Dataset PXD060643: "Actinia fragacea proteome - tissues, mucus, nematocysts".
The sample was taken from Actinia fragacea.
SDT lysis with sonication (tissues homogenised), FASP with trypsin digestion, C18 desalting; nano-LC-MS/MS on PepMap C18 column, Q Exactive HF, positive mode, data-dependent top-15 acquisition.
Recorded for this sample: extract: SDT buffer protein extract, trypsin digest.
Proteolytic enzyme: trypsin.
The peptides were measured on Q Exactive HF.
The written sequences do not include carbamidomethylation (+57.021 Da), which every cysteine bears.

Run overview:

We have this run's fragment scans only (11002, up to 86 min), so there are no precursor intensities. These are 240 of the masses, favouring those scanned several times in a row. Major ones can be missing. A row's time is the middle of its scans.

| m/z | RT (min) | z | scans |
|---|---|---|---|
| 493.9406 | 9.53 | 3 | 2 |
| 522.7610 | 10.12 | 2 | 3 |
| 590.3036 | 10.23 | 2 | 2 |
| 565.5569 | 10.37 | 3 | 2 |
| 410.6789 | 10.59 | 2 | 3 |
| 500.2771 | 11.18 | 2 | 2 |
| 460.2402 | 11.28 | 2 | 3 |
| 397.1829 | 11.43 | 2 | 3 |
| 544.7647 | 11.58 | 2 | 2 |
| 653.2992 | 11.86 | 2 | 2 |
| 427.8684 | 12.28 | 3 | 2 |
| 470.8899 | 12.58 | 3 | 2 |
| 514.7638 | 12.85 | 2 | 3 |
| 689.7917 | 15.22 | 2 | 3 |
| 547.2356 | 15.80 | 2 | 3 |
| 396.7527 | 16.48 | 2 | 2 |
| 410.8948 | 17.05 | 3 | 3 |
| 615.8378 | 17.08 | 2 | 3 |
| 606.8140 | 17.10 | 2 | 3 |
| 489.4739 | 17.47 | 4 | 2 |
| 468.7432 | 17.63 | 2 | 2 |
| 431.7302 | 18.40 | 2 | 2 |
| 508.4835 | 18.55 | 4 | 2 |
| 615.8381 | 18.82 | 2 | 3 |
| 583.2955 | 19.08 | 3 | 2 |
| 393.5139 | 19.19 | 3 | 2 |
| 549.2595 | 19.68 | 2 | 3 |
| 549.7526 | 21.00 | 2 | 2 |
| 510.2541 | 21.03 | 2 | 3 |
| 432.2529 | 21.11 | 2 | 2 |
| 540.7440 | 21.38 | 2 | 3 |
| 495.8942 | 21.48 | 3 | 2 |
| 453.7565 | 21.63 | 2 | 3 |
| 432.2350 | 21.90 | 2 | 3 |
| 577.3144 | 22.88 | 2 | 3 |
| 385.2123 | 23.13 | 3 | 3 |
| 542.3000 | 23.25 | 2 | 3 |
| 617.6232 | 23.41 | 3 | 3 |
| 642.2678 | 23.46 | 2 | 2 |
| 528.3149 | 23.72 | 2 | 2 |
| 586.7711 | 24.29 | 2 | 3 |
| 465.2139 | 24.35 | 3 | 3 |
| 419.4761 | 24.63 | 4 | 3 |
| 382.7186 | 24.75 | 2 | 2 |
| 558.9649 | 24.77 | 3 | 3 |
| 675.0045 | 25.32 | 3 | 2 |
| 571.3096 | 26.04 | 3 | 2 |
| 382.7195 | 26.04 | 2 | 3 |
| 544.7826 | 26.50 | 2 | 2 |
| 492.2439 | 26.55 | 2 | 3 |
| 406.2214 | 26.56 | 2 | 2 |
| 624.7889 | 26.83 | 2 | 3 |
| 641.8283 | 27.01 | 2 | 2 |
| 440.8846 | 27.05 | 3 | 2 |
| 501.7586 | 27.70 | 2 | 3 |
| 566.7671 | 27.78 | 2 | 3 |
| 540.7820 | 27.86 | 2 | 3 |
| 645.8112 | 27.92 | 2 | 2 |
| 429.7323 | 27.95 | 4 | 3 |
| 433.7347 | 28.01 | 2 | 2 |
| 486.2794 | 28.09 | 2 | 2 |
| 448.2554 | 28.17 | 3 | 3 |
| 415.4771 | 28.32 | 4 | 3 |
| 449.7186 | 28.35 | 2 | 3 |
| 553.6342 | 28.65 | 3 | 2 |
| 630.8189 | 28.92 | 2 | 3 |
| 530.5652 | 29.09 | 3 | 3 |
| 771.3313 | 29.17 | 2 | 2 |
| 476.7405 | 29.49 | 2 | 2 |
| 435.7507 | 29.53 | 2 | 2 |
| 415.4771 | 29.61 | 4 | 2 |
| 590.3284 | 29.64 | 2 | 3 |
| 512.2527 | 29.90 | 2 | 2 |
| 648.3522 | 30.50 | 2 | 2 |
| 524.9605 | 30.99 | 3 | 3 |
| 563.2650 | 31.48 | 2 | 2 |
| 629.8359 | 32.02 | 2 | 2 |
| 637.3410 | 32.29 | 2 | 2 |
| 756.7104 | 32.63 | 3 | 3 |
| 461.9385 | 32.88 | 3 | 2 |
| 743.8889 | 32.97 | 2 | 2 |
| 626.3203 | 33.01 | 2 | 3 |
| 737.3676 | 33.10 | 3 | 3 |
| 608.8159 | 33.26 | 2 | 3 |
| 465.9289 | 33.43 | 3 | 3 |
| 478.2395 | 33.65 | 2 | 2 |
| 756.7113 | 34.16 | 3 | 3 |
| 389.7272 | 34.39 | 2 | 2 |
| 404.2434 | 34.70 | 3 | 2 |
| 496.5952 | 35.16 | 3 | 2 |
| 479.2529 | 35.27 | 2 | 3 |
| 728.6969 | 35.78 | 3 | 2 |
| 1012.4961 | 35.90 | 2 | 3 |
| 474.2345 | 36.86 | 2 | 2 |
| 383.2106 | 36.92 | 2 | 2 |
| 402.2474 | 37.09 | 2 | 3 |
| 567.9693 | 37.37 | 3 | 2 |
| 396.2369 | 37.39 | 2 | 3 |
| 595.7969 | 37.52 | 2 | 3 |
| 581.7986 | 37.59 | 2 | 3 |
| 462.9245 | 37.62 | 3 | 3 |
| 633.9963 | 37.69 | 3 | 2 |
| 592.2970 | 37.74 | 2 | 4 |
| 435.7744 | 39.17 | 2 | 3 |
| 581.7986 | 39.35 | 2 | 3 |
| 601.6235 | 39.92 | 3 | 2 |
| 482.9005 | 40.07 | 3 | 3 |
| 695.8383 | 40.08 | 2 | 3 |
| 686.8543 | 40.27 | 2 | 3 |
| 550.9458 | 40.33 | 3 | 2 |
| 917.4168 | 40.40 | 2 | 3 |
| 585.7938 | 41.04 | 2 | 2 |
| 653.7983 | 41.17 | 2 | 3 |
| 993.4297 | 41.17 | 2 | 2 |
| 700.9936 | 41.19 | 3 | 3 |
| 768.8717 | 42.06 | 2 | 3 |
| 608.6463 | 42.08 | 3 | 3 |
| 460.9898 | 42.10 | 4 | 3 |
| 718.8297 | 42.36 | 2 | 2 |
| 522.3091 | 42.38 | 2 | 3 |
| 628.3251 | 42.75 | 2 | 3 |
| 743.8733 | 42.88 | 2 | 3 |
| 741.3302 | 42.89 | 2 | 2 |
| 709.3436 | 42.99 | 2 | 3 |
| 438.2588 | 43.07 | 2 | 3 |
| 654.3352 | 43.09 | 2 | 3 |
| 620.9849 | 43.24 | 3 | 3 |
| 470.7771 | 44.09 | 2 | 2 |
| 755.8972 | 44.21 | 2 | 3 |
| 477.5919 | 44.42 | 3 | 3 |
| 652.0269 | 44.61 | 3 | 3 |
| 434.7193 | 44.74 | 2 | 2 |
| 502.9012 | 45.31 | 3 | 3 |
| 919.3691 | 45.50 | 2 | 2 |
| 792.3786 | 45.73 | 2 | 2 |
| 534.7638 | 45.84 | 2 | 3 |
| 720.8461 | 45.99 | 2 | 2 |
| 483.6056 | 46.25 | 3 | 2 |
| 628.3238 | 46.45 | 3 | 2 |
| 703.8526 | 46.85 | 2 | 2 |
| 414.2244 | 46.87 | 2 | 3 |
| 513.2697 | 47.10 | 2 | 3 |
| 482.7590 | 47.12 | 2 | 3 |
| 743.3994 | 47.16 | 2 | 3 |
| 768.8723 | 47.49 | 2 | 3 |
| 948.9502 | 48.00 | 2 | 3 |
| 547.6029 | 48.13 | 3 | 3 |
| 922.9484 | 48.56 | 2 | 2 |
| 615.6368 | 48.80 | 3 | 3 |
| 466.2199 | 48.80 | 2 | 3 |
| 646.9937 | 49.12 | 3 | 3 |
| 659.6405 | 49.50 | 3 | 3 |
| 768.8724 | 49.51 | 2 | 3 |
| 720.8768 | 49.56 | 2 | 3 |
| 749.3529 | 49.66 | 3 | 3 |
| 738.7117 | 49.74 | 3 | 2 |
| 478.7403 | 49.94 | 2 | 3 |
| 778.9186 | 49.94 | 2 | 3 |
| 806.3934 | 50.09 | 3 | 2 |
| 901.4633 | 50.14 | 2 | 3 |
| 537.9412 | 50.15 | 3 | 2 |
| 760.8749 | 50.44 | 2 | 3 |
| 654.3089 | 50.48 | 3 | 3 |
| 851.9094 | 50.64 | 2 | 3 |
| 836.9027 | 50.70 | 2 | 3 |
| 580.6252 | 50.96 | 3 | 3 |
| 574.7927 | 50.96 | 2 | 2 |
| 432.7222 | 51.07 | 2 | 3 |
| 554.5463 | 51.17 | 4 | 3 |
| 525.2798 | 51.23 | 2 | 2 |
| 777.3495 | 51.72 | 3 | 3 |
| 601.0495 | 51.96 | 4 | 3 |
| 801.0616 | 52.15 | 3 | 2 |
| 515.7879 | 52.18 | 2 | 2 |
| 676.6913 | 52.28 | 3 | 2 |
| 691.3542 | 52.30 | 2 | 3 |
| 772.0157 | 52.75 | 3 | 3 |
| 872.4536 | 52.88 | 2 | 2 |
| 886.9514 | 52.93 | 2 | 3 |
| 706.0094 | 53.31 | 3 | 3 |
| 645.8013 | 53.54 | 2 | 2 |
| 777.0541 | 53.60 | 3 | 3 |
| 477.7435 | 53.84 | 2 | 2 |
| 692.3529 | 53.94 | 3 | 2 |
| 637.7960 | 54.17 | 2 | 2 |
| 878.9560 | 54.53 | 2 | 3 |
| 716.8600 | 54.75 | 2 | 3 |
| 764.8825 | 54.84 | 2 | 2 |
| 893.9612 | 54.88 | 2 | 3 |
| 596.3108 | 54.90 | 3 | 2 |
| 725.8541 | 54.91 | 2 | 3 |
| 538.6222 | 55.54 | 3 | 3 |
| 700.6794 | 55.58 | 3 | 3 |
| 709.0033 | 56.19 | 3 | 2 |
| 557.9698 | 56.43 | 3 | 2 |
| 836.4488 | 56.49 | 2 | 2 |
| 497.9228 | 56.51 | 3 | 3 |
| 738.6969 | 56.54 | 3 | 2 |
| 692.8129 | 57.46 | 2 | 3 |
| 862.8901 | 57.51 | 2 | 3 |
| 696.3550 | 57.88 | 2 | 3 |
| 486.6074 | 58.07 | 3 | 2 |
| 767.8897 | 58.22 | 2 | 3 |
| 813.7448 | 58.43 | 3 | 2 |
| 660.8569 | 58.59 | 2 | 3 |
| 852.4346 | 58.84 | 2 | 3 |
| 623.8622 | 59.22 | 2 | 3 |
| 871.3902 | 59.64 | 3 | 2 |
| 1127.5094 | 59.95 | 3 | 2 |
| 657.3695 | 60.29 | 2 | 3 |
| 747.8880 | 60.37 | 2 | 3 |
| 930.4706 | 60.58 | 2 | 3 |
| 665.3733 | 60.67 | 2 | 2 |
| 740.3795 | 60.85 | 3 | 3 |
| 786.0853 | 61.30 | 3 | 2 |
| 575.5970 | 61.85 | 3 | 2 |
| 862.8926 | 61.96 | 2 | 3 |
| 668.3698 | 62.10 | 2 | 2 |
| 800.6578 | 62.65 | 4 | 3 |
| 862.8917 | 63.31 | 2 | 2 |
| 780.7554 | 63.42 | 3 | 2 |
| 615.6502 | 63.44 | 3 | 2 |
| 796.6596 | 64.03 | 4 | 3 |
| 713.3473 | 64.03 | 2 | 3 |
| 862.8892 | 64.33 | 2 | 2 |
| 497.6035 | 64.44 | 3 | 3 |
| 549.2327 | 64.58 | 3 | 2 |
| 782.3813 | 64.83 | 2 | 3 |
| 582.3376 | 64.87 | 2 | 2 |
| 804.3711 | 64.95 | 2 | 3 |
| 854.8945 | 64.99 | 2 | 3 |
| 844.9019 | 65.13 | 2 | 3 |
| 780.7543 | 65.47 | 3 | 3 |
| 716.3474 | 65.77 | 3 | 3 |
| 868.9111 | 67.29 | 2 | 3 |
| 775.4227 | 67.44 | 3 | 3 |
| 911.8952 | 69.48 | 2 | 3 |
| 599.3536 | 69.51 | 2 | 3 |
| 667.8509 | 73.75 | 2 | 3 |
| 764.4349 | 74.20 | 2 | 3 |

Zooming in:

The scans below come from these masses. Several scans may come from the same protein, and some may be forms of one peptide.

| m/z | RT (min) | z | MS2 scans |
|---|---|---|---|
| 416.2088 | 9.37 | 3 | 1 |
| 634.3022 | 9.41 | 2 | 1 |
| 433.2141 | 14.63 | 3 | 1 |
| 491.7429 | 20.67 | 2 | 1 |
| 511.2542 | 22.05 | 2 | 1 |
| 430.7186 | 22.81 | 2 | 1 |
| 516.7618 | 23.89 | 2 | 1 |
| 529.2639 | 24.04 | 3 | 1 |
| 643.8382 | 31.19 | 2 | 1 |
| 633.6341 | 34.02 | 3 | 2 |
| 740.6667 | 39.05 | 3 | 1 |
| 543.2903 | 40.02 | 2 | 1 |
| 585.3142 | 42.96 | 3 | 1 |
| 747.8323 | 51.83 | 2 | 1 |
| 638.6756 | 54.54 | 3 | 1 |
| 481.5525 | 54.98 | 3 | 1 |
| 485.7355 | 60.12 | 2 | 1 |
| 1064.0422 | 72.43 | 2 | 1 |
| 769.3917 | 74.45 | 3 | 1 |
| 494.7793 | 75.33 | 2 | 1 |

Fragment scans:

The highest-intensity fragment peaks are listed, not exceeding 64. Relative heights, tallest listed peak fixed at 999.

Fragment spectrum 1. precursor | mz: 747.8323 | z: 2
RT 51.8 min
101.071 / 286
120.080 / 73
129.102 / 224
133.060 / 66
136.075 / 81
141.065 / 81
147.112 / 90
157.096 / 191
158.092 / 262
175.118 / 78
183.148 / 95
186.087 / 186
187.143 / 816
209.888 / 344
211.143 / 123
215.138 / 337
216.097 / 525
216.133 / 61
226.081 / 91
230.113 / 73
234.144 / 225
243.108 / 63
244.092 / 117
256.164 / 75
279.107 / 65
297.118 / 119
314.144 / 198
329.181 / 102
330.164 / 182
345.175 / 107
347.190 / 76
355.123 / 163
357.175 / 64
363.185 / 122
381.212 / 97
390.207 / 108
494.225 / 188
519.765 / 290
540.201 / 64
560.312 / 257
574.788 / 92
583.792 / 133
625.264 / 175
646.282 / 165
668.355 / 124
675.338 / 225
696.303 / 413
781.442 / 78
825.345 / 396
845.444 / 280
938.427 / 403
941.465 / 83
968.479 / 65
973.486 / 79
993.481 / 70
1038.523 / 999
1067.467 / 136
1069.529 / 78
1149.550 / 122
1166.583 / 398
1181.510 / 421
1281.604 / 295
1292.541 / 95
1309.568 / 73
Top candidate: NAQNELEAMMESK 99%
Peak labels: 147.112: y1+ | 234.144: y2+ | 363.185: y3+ | 494.225: y4+ | 625.264: y5+ | 696.303: y6+ | 825.345: y7+ | 938.427: y8+ | 1067.467: y9+ | 1181.510: y10+ | 1309.568: y11+ | 186.087: b2+ | 314.144: b3+ | 129.102: y1-H2O+ | 216.133: y2-H2O+ | 345.175: y3-H2O+ | 1292.541: y11-NH3+ | 646.282: y11-H2O++ | 297.118: b3-NH3+ | 540.201: b5-NH3+ | 158.092: a2+ | 357.175: internal NEL | 101.071: Q immonium
Likely co-fragmented peptide: GVVPLAGTQGEGTTQGLDGLSQR (3+, m/z 747.72): 157.096: b2+ | 175.118: y1+ | 256.164: b3+ | 390.207: y3+ | 560.312: y5+ | 675.338: y6+ | 845.444: y8+

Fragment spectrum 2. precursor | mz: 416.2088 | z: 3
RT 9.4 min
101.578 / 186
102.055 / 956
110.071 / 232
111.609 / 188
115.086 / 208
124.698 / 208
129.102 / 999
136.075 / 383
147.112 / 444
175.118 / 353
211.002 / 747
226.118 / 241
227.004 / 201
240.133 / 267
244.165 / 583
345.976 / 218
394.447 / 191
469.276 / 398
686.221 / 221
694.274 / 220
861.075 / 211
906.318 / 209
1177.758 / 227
Top candidate: unassigned

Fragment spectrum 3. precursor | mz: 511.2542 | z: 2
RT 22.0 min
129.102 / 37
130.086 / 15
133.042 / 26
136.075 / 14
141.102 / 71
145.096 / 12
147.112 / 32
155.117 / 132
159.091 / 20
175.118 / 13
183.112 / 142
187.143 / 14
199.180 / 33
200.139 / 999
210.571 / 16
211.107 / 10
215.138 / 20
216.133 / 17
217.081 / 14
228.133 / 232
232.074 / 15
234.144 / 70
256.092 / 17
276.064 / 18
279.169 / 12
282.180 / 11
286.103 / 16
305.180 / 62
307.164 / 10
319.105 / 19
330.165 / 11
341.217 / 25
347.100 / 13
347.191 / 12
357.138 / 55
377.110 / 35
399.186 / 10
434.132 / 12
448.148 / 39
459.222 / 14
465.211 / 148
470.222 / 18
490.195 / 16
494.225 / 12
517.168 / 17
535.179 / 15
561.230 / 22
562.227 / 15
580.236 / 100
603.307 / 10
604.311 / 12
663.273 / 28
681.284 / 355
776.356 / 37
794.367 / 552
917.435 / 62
Top candidate: NIITDCASK 99%
Peak labels: 147.112: y1+ | 234.144: y2+ | 305.180: y3+ | 465.211: y4+ | 580.236: y5+ | 681.284: y6+ | 794.367: y7+ | 228.133: b2+ | 341.217: b3+ | 129.102: y1-H2O+ | 130.086: y1-NH3+ | 216.133: y2-H2O+ | 562.227: y5-H2O+ | 663.273: y6-H2O+ | 776.356: y7-H2O+ | 211.107: b2-NH3+ | 200.139: a2+ | 187.143: internal IT-CO | 215.138: internal IT | 217.081: internal TD | 232.074: internal CA | 276.064: internal DC | 319.105: internal CAS | 330.165: internal ITD | 347.100: internal DCA | 377.110: internal TDC | 434.132: internal DCAS | 448.148: internal TDCA | 490.195: internal ITDC | 133.042: C(cam) immonium

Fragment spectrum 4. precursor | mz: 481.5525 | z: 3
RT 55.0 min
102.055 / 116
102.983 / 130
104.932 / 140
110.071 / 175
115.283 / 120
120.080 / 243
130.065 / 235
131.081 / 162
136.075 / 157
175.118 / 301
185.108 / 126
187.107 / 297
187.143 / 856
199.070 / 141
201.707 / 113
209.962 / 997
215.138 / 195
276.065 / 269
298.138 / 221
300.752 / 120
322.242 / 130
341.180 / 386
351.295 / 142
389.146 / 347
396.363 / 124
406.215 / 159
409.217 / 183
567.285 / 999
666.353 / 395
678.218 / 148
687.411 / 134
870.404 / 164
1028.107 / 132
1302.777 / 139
Top candidate: DCLCEVVSAYAR 99%
Peak labels: 175.118: y1+ | 409.217: y3+ | 567.285: y5+ | 666.353: y6+ | 276.065: b2+ | 389.146: b3+ | 678.218: b5+ | 102.055: E immonium | 136.075: Y immonium

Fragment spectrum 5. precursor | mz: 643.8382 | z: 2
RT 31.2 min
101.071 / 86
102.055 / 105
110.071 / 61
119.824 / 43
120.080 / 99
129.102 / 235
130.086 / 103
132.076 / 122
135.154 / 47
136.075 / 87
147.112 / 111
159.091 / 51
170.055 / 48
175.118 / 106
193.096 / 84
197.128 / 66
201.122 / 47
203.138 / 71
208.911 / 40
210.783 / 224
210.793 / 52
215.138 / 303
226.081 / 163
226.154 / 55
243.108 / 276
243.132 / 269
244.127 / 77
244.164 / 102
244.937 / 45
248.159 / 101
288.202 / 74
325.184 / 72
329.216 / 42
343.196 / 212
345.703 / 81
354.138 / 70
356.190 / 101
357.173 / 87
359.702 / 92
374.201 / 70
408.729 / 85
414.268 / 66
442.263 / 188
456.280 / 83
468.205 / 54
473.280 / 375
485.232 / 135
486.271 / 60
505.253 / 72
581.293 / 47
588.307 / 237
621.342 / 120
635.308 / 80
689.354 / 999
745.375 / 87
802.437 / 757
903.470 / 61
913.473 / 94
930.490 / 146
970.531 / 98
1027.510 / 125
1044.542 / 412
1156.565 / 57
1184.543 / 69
Top candidate: LENQLTDANIR 99%
Peak labels: 175.118: y1+ | 288.202: y2+ | 473.280: y4+ | 588.307: y5+ | 689.354: y6+ | 802.437: y7+ | 930.490: y8+ | 1044.542: y9+ | 243.132: b2+ | 357.173: b3+ | 485.232: b4+ | 913.473: y8-NH3+ | 1027.510: y9-NH3+ | 468.205: b4-NH3+ | 581.293: b5-NH3+ | 215.138: a2+ | 243.108: internal NQ | 325.184: internal QLT-H2O | 343.196: internal QLT | 356.190: internal NQL | 101.071: Q immonium | 102.055: E immonium

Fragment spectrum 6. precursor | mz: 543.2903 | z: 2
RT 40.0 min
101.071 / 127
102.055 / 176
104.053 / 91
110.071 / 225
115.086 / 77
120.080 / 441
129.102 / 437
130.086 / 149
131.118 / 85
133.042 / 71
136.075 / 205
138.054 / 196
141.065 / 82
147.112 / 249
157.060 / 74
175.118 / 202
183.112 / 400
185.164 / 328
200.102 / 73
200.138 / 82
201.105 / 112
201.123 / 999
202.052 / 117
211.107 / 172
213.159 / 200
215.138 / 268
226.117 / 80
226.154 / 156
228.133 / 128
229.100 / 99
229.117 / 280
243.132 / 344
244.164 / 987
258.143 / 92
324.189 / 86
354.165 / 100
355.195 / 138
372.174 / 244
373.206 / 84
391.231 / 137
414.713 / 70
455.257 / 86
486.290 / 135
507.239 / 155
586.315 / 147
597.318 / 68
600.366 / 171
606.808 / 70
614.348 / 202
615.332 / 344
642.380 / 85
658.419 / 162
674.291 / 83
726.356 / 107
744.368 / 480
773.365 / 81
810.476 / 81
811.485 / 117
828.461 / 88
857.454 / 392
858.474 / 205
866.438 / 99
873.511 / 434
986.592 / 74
Top candidate: EVLEELEPK 99%
Peak labels: 147.112: y1+ | 244.164: y2+ | 373.206: y3+ | 486.290: y4+ | 615.332: y5+ | 744.368: y6+ | 857.454: y7+ | 229.117: b2+ | 129.102: y1-H2O+ | 130.086: y1-NH3+ | 226.154: y2-H2O+ | 355.195: y3-H2O+ | 597.318: y5-H2O+ | 726.356: y6-H2O+ | 211.107: b2-H2O+ | 324.189: b3-H2O+ | 102.055: a1+ | 201.123: a2+ | 354.165: internal LEE-H2O | 372.174: internal LEE

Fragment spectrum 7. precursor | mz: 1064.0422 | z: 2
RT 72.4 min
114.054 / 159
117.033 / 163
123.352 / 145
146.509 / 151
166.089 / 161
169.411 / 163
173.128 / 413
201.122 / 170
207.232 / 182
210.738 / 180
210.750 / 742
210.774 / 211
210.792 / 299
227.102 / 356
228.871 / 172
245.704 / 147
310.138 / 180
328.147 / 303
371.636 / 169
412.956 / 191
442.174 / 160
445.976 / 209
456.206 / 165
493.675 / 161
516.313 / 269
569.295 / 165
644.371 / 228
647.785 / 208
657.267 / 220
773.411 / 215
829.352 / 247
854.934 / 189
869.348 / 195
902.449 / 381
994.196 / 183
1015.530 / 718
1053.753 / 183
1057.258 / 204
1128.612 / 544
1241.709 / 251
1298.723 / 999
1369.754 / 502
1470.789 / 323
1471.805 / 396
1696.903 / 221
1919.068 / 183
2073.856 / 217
Top candidate: SLDDPETAGLILEEQANALK 99%
Peak labels: 516.313: y5+ | 644.371: y6+ | 773.411: y7+ | 902.449: y8+ | 1015.530: y9+ | 1128.612: y10+ | 1241.709: y11+ | 1298.723: y12+ | 1369.754: y13+ | 1470.789: y14+ | 1696.903: y16+ | 201.122: b2+ | 657.267: b6+ | 829.352: b8+ | 173.128: a2+ | 227.102: internal PE | 310.138: internal PET-H2O | 328.147: internal PET | 456.206: internal PETAG

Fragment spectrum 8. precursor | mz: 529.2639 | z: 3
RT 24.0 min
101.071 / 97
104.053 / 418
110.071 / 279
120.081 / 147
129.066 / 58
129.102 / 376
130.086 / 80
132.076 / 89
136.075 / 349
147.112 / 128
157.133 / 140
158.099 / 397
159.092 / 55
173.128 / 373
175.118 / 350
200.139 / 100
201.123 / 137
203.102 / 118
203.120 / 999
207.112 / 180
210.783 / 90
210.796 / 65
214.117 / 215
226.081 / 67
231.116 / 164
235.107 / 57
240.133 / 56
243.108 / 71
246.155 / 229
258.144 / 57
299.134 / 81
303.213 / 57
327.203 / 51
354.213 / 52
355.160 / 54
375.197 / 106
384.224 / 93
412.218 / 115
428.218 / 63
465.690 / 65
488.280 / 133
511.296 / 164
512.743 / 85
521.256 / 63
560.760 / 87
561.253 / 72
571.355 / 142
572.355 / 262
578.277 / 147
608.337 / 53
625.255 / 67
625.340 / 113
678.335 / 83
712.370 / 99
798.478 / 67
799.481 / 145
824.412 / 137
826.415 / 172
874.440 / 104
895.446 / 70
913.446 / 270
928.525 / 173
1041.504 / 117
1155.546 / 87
Top candidate: none found

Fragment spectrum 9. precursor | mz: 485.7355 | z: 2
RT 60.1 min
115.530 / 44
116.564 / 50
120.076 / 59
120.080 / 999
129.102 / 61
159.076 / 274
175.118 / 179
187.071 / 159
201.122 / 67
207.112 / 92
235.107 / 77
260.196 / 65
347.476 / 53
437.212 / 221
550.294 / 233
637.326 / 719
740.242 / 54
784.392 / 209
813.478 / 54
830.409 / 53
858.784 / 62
Top candidate: DAFSLFDR 99%
Peak labels: 175.118: y1+ | 437.212: y3+ | 550.294: y4+ | 637.326: y5+ | 784.392: y6+ | 187.071: b2+ | 159.076: a2+ | 201.122: internal SL | 207.112: internal FS-CO | 235.107: internal FS | 120.080: F immonium

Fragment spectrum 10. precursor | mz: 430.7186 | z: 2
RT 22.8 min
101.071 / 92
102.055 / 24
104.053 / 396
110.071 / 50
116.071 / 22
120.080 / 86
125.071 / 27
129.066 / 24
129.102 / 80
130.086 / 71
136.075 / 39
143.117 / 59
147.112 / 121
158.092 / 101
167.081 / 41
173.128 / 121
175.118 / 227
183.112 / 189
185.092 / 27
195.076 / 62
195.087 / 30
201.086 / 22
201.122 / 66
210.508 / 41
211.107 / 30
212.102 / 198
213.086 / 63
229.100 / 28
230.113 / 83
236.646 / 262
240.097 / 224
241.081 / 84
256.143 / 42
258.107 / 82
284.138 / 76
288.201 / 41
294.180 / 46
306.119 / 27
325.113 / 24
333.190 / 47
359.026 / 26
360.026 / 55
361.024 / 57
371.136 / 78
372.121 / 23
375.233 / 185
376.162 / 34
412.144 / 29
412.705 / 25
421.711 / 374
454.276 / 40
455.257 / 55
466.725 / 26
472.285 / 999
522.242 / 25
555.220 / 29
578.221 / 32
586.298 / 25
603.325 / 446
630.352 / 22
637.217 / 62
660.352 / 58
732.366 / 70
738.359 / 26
Top candidate: QEMPSIR 99%
Peak labels: 175.118: y1+ | 288.201: y2+ | 375.233: y3+ | 472.285: y4+ | 236.646: y4++ | 603.325: y5+ | 732.366: y6+ | 258.107: b2+ | 158.092: y1-NH3+ | 454.276: y4-H2O+ | 455.257: y4-NH3+ | 586.298: y5-NH3+ | 240.097: b2-H2O+ | 241.081: b2-NH3+ | 371.136: b3-H2O+ | 372.121: b3-NH3+ | 555.220: b5-H2O+ | 101.071: a1+ | 230.113: a2+ | 421.711: prec-H2O++ | 167.081: internal PS-H2O | 173.128: internal SI-CO | 183.112: internal SI-H2O | 185.092: internal PS | 201.122: internal SI | 229.100: internal MP | 102.055: E immonium | 104.053: M immonium

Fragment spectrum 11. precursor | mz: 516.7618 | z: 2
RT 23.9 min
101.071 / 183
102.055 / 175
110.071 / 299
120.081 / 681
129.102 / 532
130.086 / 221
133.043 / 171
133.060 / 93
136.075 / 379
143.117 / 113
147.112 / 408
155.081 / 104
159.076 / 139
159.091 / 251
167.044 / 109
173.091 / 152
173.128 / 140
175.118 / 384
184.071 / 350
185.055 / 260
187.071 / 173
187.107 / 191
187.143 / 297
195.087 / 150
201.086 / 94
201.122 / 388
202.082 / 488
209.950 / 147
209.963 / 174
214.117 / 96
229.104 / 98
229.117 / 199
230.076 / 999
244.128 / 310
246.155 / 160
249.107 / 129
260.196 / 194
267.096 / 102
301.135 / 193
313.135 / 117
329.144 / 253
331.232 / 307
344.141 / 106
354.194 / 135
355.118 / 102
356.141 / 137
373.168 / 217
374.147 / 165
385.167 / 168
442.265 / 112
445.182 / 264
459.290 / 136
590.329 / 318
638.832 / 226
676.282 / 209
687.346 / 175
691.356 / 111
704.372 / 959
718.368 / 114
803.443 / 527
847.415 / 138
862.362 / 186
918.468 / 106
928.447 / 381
Top candidate: NDVNMQALK 99%
Peak labels: 147.112: y1+ | 260.196: y2+ | 331.232: y3+ | 459.290: y4+ | 590.329: y5+ | 704.372: y6+ | 803.443: y7+ | 918.468: y8+ | 230.076: b2+ | 329.144: b3+ | 129.102: y1-H2O+ | 130.086: y1-NH3+ | 442.265: y4-NH3+ | 687.346: y6-NH3+ | 202.082: a2+ | 374.147: internal NMQ | 445.182: internal NMQA | 101.071: Q immonium

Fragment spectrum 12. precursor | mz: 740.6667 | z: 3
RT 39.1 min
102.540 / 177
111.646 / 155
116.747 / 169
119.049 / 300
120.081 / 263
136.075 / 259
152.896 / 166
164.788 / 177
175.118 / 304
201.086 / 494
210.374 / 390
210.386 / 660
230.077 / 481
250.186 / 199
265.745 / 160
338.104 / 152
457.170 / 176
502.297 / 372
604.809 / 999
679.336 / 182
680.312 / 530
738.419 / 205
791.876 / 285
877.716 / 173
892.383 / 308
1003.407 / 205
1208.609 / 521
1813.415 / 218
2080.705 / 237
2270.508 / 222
Top candidate: DNSGTYSASEPNCVHVVIDR 90%
Peak labels: 175.118: y1+ | 502.297: y4+ | 738.419: y6+ | 1208.609: y10+ | 604.809: y10++ | 791.876: y14++ | 230.077: b2+ | 457.170: b5-H2O+ | 136.075: Y immonium

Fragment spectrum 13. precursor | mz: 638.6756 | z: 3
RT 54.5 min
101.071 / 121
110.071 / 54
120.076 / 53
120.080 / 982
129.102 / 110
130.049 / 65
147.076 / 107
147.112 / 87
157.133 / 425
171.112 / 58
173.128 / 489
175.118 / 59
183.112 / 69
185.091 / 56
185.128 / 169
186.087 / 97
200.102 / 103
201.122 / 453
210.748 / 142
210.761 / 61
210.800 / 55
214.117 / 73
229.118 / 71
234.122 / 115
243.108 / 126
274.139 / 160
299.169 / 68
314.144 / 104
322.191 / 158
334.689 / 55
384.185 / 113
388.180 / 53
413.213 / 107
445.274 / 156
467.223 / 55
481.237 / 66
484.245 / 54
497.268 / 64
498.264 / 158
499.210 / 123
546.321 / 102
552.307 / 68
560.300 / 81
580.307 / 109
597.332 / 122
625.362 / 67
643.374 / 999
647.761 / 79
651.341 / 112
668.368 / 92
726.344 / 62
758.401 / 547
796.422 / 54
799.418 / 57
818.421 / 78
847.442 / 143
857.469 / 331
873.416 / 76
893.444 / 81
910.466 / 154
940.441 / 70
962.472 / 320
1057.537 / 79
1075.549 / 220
Top candidate: AIANQVAQNFVDPTGQIK 99%
Peak labels: 147.112: y1+ | 445.274: y4+ | 546.321: y5+ | 643.374: y6+ | 322.191: y6++ | 758.401: y7+ | 857.469: y8+ | 185.128: b2+ | 498.264: b5+ | 597.332: b6+ | 668.368: b7+ | 796.422: b8+ | 910.466: b9+ | 1057.537: b10+ | 129.102: y1-H2O+ | 625.362: y6-H2O+ | 481.237: b5-NH3+ | 580.307: b6-NH3+ | 651.341: b7-NH3+ | 893.444: b9-NH3+ | 157.133: a2+ | 171.112: internal VA | 186.087: internal AN | 200.102: internal AQ | 243.108: internal NQ | 299.169: internal IAN | 314.144: internal ANQ | 384.185: internal PTGQ | 413.213: internal ANQV | 497.268: internal PTGQI | 101.071: Q immonium | 120.080: F immonium

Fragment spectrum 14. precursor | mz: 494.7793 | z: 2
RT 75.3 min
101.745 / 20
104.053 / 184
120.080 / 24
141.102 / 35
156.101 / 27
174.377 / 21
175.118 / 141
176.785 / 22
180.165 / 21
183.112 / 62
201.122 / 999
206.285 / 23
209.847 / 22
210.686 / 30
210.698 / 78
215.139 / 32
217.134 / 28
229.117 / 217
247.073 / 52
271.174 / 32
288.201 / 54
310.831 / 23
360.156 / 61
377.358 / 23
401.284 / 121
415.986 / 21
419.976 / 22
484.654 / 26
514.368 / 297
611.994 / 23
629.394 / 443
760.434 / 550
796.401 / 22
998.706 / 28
Top candidate: DLMDILLR 99%
Peak labels: 175.118: y1+ | 288.201: y2+ | 401.284: y3+ | 514.368: y4+ | 629.394: y5+ | 760.434: y6+ | 229.117: b2+ | 360.156: b3+ | 271.174: y2-NH3+ | 201.122: a2+ | 247.073: internal MD | 104.053: M immonium

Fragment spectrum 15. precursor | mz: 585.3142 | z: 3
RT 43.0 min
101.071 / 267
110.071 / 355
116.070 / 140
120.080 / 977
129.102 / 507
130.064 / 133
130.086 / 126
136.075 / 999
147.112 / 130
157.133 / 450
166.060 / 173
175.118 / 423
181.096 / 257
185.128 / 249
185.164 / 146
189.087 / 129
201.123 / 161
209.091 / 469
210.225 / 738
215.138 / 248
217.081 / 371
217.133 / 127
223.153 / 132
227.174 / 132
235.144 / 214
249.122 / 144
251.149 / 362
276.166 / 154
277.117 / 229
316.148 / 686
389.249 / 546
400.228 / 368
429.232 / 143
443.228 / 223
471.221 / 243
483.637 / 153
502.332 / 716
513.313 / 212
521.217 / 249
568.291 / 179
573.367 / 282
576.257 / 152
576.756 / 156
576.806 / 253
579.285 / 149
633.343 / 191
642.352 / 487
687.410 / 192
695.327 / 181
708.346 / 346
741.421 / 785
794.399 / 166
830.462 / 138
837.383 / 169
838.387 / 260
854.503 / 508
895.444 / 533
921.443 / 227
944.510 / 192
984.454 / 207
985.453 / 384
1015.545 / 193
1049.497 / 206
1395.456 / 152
Top candidate: EPYVIHAEQNALLTR 99%
Peak labels: 175.118: y1+ | 276.166: y2+ | 389.249: y3+ | 502.332: y4+ | 573.367: y5+ | 687.410: y6+ | 944.510: y8+ | 1015.545: y9+ | 576.806: y10++ | 633.343: y11++ | 568.291: y10-NH3++ | 209.091: b2-H2O+ | 471.221: b4-H2O+ | 921.443: b8-H2O+ | 1049.497: b9-H2O+ | 101.071: Q immonium | 110.071: H immonium | 136.075: Y immonium

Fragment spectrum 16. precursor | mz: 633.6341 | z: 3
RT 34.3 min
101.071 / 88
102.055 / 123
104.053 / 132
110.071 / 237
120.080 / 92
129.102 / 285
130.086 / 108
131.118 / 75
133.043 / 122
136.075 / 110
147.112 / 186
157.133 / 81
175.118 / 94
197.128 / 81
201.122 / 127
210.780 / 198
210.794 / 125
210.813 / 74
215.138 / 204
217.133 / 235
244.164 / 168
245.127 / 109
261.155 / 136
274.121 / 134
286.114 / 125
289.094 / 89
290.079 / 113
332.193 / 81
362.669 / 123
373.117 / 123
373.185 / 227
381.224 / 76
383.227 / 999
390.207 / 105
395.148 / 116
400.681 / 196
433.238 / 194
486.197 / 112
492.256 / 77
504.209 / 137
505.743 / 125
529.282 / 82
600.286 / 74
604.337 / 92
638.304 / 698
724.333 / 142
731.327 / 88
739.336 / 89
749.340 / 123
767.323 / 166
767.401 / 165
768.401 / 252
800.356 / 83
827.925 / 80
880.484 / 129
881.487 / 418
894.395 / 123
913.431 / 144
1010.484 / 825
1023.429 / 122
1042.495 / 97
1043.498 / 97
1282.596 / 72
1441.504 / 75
Top candidate: ICETINSAPFQPCHPK 99%
Peak labels: 147.112: y1+ | 244.164: y2+ | 381.224: y3+ | 638.304: y5+ | 913.431: y7+ | 1010.484: y8+ | 505.743: y8++ | 1282.596: y11+ | 274.121: b2+ | 504.209: b4+ | 129.102: y1-H2O+ | 130.086: y1-NH3+ | 749.340: y6-NH3+ | 486.197: b4-H2O+ | 800.356: b7-H2O+ | 373.185: internal PFQ | 395.148: internal PCH | 767.323: internal PFQPCH | 101.071: Q immonium | 102.055: E immonium | 110.071: H immonium | 120.080: F immonium | 133.043: C(cam) immonium
Likely co-fragmented peptide: GNNVLYISTQR (2+, m/z 632.84): 175.118: y1+ | 286.114: b3+ | 604.337: y5+ | 767.401: y6+ | 880.484: y7+

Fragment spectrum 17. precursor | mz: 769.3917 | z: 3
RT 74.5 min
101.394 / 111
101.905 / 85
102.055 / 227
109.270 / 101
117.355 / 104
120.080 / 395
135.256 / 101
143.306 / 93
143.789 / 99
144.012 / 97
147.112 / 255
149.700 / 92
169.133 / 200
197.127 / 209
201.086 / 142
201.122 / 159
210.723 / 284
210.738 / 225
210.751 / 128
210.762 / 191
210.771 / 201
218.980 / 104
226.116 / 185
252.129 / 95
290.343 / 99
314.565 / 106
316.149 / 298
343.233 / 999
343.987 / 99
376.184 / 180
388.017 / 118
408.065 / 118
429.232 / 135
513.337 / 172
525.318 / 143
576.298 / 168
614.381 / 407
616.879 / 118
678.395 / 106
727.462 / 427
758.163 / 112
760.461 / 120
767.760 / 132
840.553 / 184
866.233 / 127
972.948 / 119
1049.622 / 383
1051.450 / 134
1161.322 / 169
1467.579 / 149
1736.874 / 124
Top candidate: LSDIFCANESEAELLTGIPVK 99%
Peak labels: 147.112: y1+ | 343.233: y3+ | 513.337: y5+ | 614.381: y6+ | 727.462: y7+ | 840.553: y8+ | 201.122: b2+ | 316.149: b3+ | 429.232: b4+ | 576.298: b5+ | 376.184: internal DIF | 102.055: E immonium | 120.080: F immonium

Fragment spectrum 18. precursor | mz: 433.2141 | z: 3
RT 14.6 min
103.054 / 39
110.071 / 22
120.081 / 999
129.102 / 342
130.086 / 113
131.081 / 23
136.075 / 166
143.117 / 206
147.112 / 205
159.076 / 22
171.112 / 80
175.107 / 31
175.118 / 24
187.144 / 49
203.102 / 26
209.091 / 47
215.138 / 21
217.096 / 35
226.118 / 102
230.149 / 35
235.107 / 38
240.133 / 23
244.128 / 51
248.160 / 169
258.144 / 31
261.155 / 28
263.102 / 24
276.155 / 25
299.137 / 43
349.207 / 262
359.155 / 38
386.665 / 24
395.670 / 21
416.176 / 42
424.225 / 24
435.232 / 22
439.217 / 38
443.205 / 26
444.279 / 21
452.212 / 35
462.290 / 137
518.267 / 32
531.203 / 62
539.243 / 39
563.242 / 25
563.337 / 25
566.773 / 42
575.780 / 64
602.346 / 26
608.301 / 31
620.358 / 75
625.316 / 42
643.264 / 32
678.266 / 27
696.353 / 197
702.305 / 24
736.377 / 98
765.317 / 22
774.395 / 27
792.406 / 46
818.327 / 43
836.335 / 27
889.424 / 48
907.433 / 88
Top candidate: FDKDGDGTITTK 99%
Peak labels: 147.112: y1+ | 248.160: y2+ | 349.207: y3+ | 175.107: y3++ | 462.290: y4+ | 563.337: y5+ | 620.358: y6+ | 792.406: y8+ | 907.433: y9+ | 518.267: y10++ | 575.780: y11++ | 263.102: b2+ | 563.242: b5+ | 678.266: b6+ | 836.335: b8+ | 129.102: y1-H2O+ | 130.086: y1-NH3+ | 230.149: y2-H2O+ | 444.279: y4-H2O+ | 602.346: y6-H2O+ | 774.395: y8-H2O+ | 889.424: y9-H2O+ | 566.773: y11-H2O++ | 818.327: b8-H2O+ | 235.107: a2+ | 131.081: internal GT-CO | 159.076: internal GT | 187.144: internal TI-CO | 203.102: internal TT | 215.138: internal TI | 244.128: internal DK | 359.155: internal DKD | 416.176: internal DKDG | 120.081: F immonium

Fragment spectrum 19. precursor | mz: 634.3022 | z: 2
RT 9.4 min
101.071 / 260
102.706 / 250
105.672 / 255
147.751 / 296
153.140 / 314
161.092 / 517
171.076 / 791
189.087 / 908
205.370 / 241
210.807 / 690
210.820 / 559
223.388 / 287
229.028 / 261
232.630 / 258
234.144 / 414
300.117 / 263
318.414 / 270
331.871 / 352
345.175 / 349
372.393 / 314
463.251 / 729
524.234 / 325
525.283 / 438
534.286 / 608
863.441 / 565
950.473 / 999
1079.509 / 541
Top candidate: TSESTEVATQSK 99%
Peak labels: 234.144: y2+ | 463.251: y4+ | 534.286: y5+ | 863.441: y8+ | 950.473: y9+ | 1079.509: y10+ | 189.087: b2+ | 345.175: y3-NH3+ | 171.076: b2-H2O+ | 300.117: b3-H2O+ | 161.092: a2+ | 101.071: Q immonium

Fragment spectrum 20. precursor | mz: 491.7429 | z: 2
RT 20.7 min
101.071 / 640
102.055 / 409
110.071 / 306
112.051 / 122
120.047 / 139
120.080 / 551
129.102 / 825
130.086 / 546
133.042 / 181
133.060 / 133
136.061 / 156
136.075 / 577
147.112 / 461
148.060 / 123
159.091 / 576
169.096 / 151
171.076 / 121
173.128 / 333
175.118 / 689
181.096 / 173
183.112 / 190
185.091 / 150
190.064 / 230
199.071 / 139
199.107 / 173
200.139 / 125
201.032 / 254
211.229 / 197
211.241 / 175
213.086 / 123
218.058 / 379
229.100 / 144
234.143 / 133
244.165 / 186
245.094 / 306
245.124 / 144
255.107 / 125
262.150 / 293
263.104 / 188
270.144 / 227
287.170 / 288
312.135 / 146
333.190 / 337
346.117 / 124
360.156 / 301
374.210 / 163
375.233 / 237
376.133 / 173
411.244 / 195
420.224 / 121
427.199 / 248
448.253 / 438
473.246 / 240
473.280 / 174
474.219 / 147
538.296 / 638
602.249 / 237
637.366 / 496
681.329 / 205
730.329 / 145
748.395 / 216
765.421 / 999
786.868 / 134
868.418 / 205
Top candidate: GCQVYLSR 99%
Peak labels: 175.118: y1+ | 262.150: y2+ | 375.233: y3+ | 538.296: y4+ | 637.366: y5+ | 765.421: y6+ | 218.058: b2+ | 346.117: b3+ | 245.124: y2-NH3+ | 748.395: y6-NH3+ | 374.210: y6-H2O++ | 190.064: a2+ | 101.071: Q immonium | 133.042: C(cam) immonium | 136.075: Y immonium

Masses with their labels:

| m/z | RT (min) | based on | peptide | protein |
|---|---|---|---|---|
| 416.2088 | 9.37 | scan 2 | unknown | - |
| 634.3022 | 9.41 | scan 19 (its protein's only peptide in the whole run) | TSESTEVATQSK | Dysbindin-like (A0A6P8HR44) (rests on one peptide) |
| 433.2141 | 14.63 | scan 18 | FDKDGDGTITTK | Calmodulin-like protein 12 (A0A6P8J6M5) |
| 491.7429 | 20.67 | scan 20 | GCQVYLSR | dCMP deaminase (A0A6P8H219) |
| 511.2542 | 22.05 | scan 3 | NIITDCASK | Mucin-5AC-like (A0A6P8HLS4) |
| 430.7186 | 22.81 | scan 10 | QEMPSIR | Mucin-5AC-like (A0A6P8HLS4) |
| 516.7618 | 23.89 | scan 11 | NDVNMQALK | Myosin-10-like (A0A6P8J216) |
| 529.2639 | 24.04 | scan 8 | unknown | - |
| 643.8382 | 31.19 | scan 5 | LENQLTDANIR | Myosin-10-like (A0A6P8J216) |
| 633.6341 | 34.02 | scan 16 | ICETINSAPFQPCHPK | Mucin-5AC-like (A0A6P8HLS4) |
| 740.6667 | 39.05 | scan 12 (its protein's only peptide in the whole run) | DNSGTYSASEPNCVHVVIDR | Glutamine amidotransferase-like class 1 domain-containing protein 1 (A0A6P8I4F6) (rests on one peptide) |
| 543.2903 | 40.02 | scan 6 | EVLEELEPK | MAGUK p55 subfamily member 6-like isoform X1 (A0A6P8HW41) |
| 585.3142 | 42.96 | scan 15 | EPYVIHAEQNALLTR | dCMP deaminase (A0A6P8H219) |
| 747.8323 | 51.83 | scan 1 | NAQNELEAMMESK | Myosin-10-like (A0A6P8J216) |
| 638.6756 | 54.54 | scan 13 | AIANQVAQNFVDPTGQIK | Vinculin (A0A6P8HPZ5) |
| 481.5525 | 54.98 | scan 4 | DCLCEVVSAYAR | Mucin-5AC-like (A0A6P8HLS4) |
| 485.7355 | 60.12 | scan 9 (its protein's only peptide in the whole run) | DAFSLFDR | Myosin light chain 3, skeletal muscle isoform-like (A0A6P8IYH4) (rests on one peptide) |
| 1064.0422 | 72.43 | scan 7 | SLDDPETAGLILEEQANALK | MAGUK p55 subfamily member 6-like isoform X1 (A0A6P8HW41) |
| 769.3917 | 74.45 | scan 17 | LSDIFCANESEAELLTGIPVK | Ribokinase (A0A6P8HC99) |
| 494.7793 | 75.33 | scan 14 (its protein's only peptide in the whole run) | DLMDILLR | Uncharacterized protein LOC116286416 isoform X1 (A0A6P8GZ47) (rests on one peptide) |

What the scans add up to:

- Scans 1, 5 and 11: 3 peptides of Myosin-10-like (LOC116307794, A0A6P8J216, Actinia tenebrosa). These scans cover residues 1245-1255, 1496-1508 and 1553-1561 of its 1961 residues.
- Scans 3, 4, 10 and 16: 4 peptides of Mucin-5AC-like (LOC116293413, A0A6P8HLS4, Actinia tenebrosa). These scans cover residues 634-640, 752-767, 1162-1173 and 1187-1195 of its 1848 residues.
- Scans 6 and 7: 2 peptides of MAGUK p55 subfamily member 6-like isoform X1 (LOC116295784, A0A6P8HW41, Actinia tenebrosa). These scans cover residues 22-41 and 77-85 of its 549 residues.
- Scans 15 and 20: 2 peptides of dCMP deaminase (LOC116286949, A0A6P8H219, Actinia tenebrosa). These scans cover residues 125-132 and 385-399 of its 481 residues.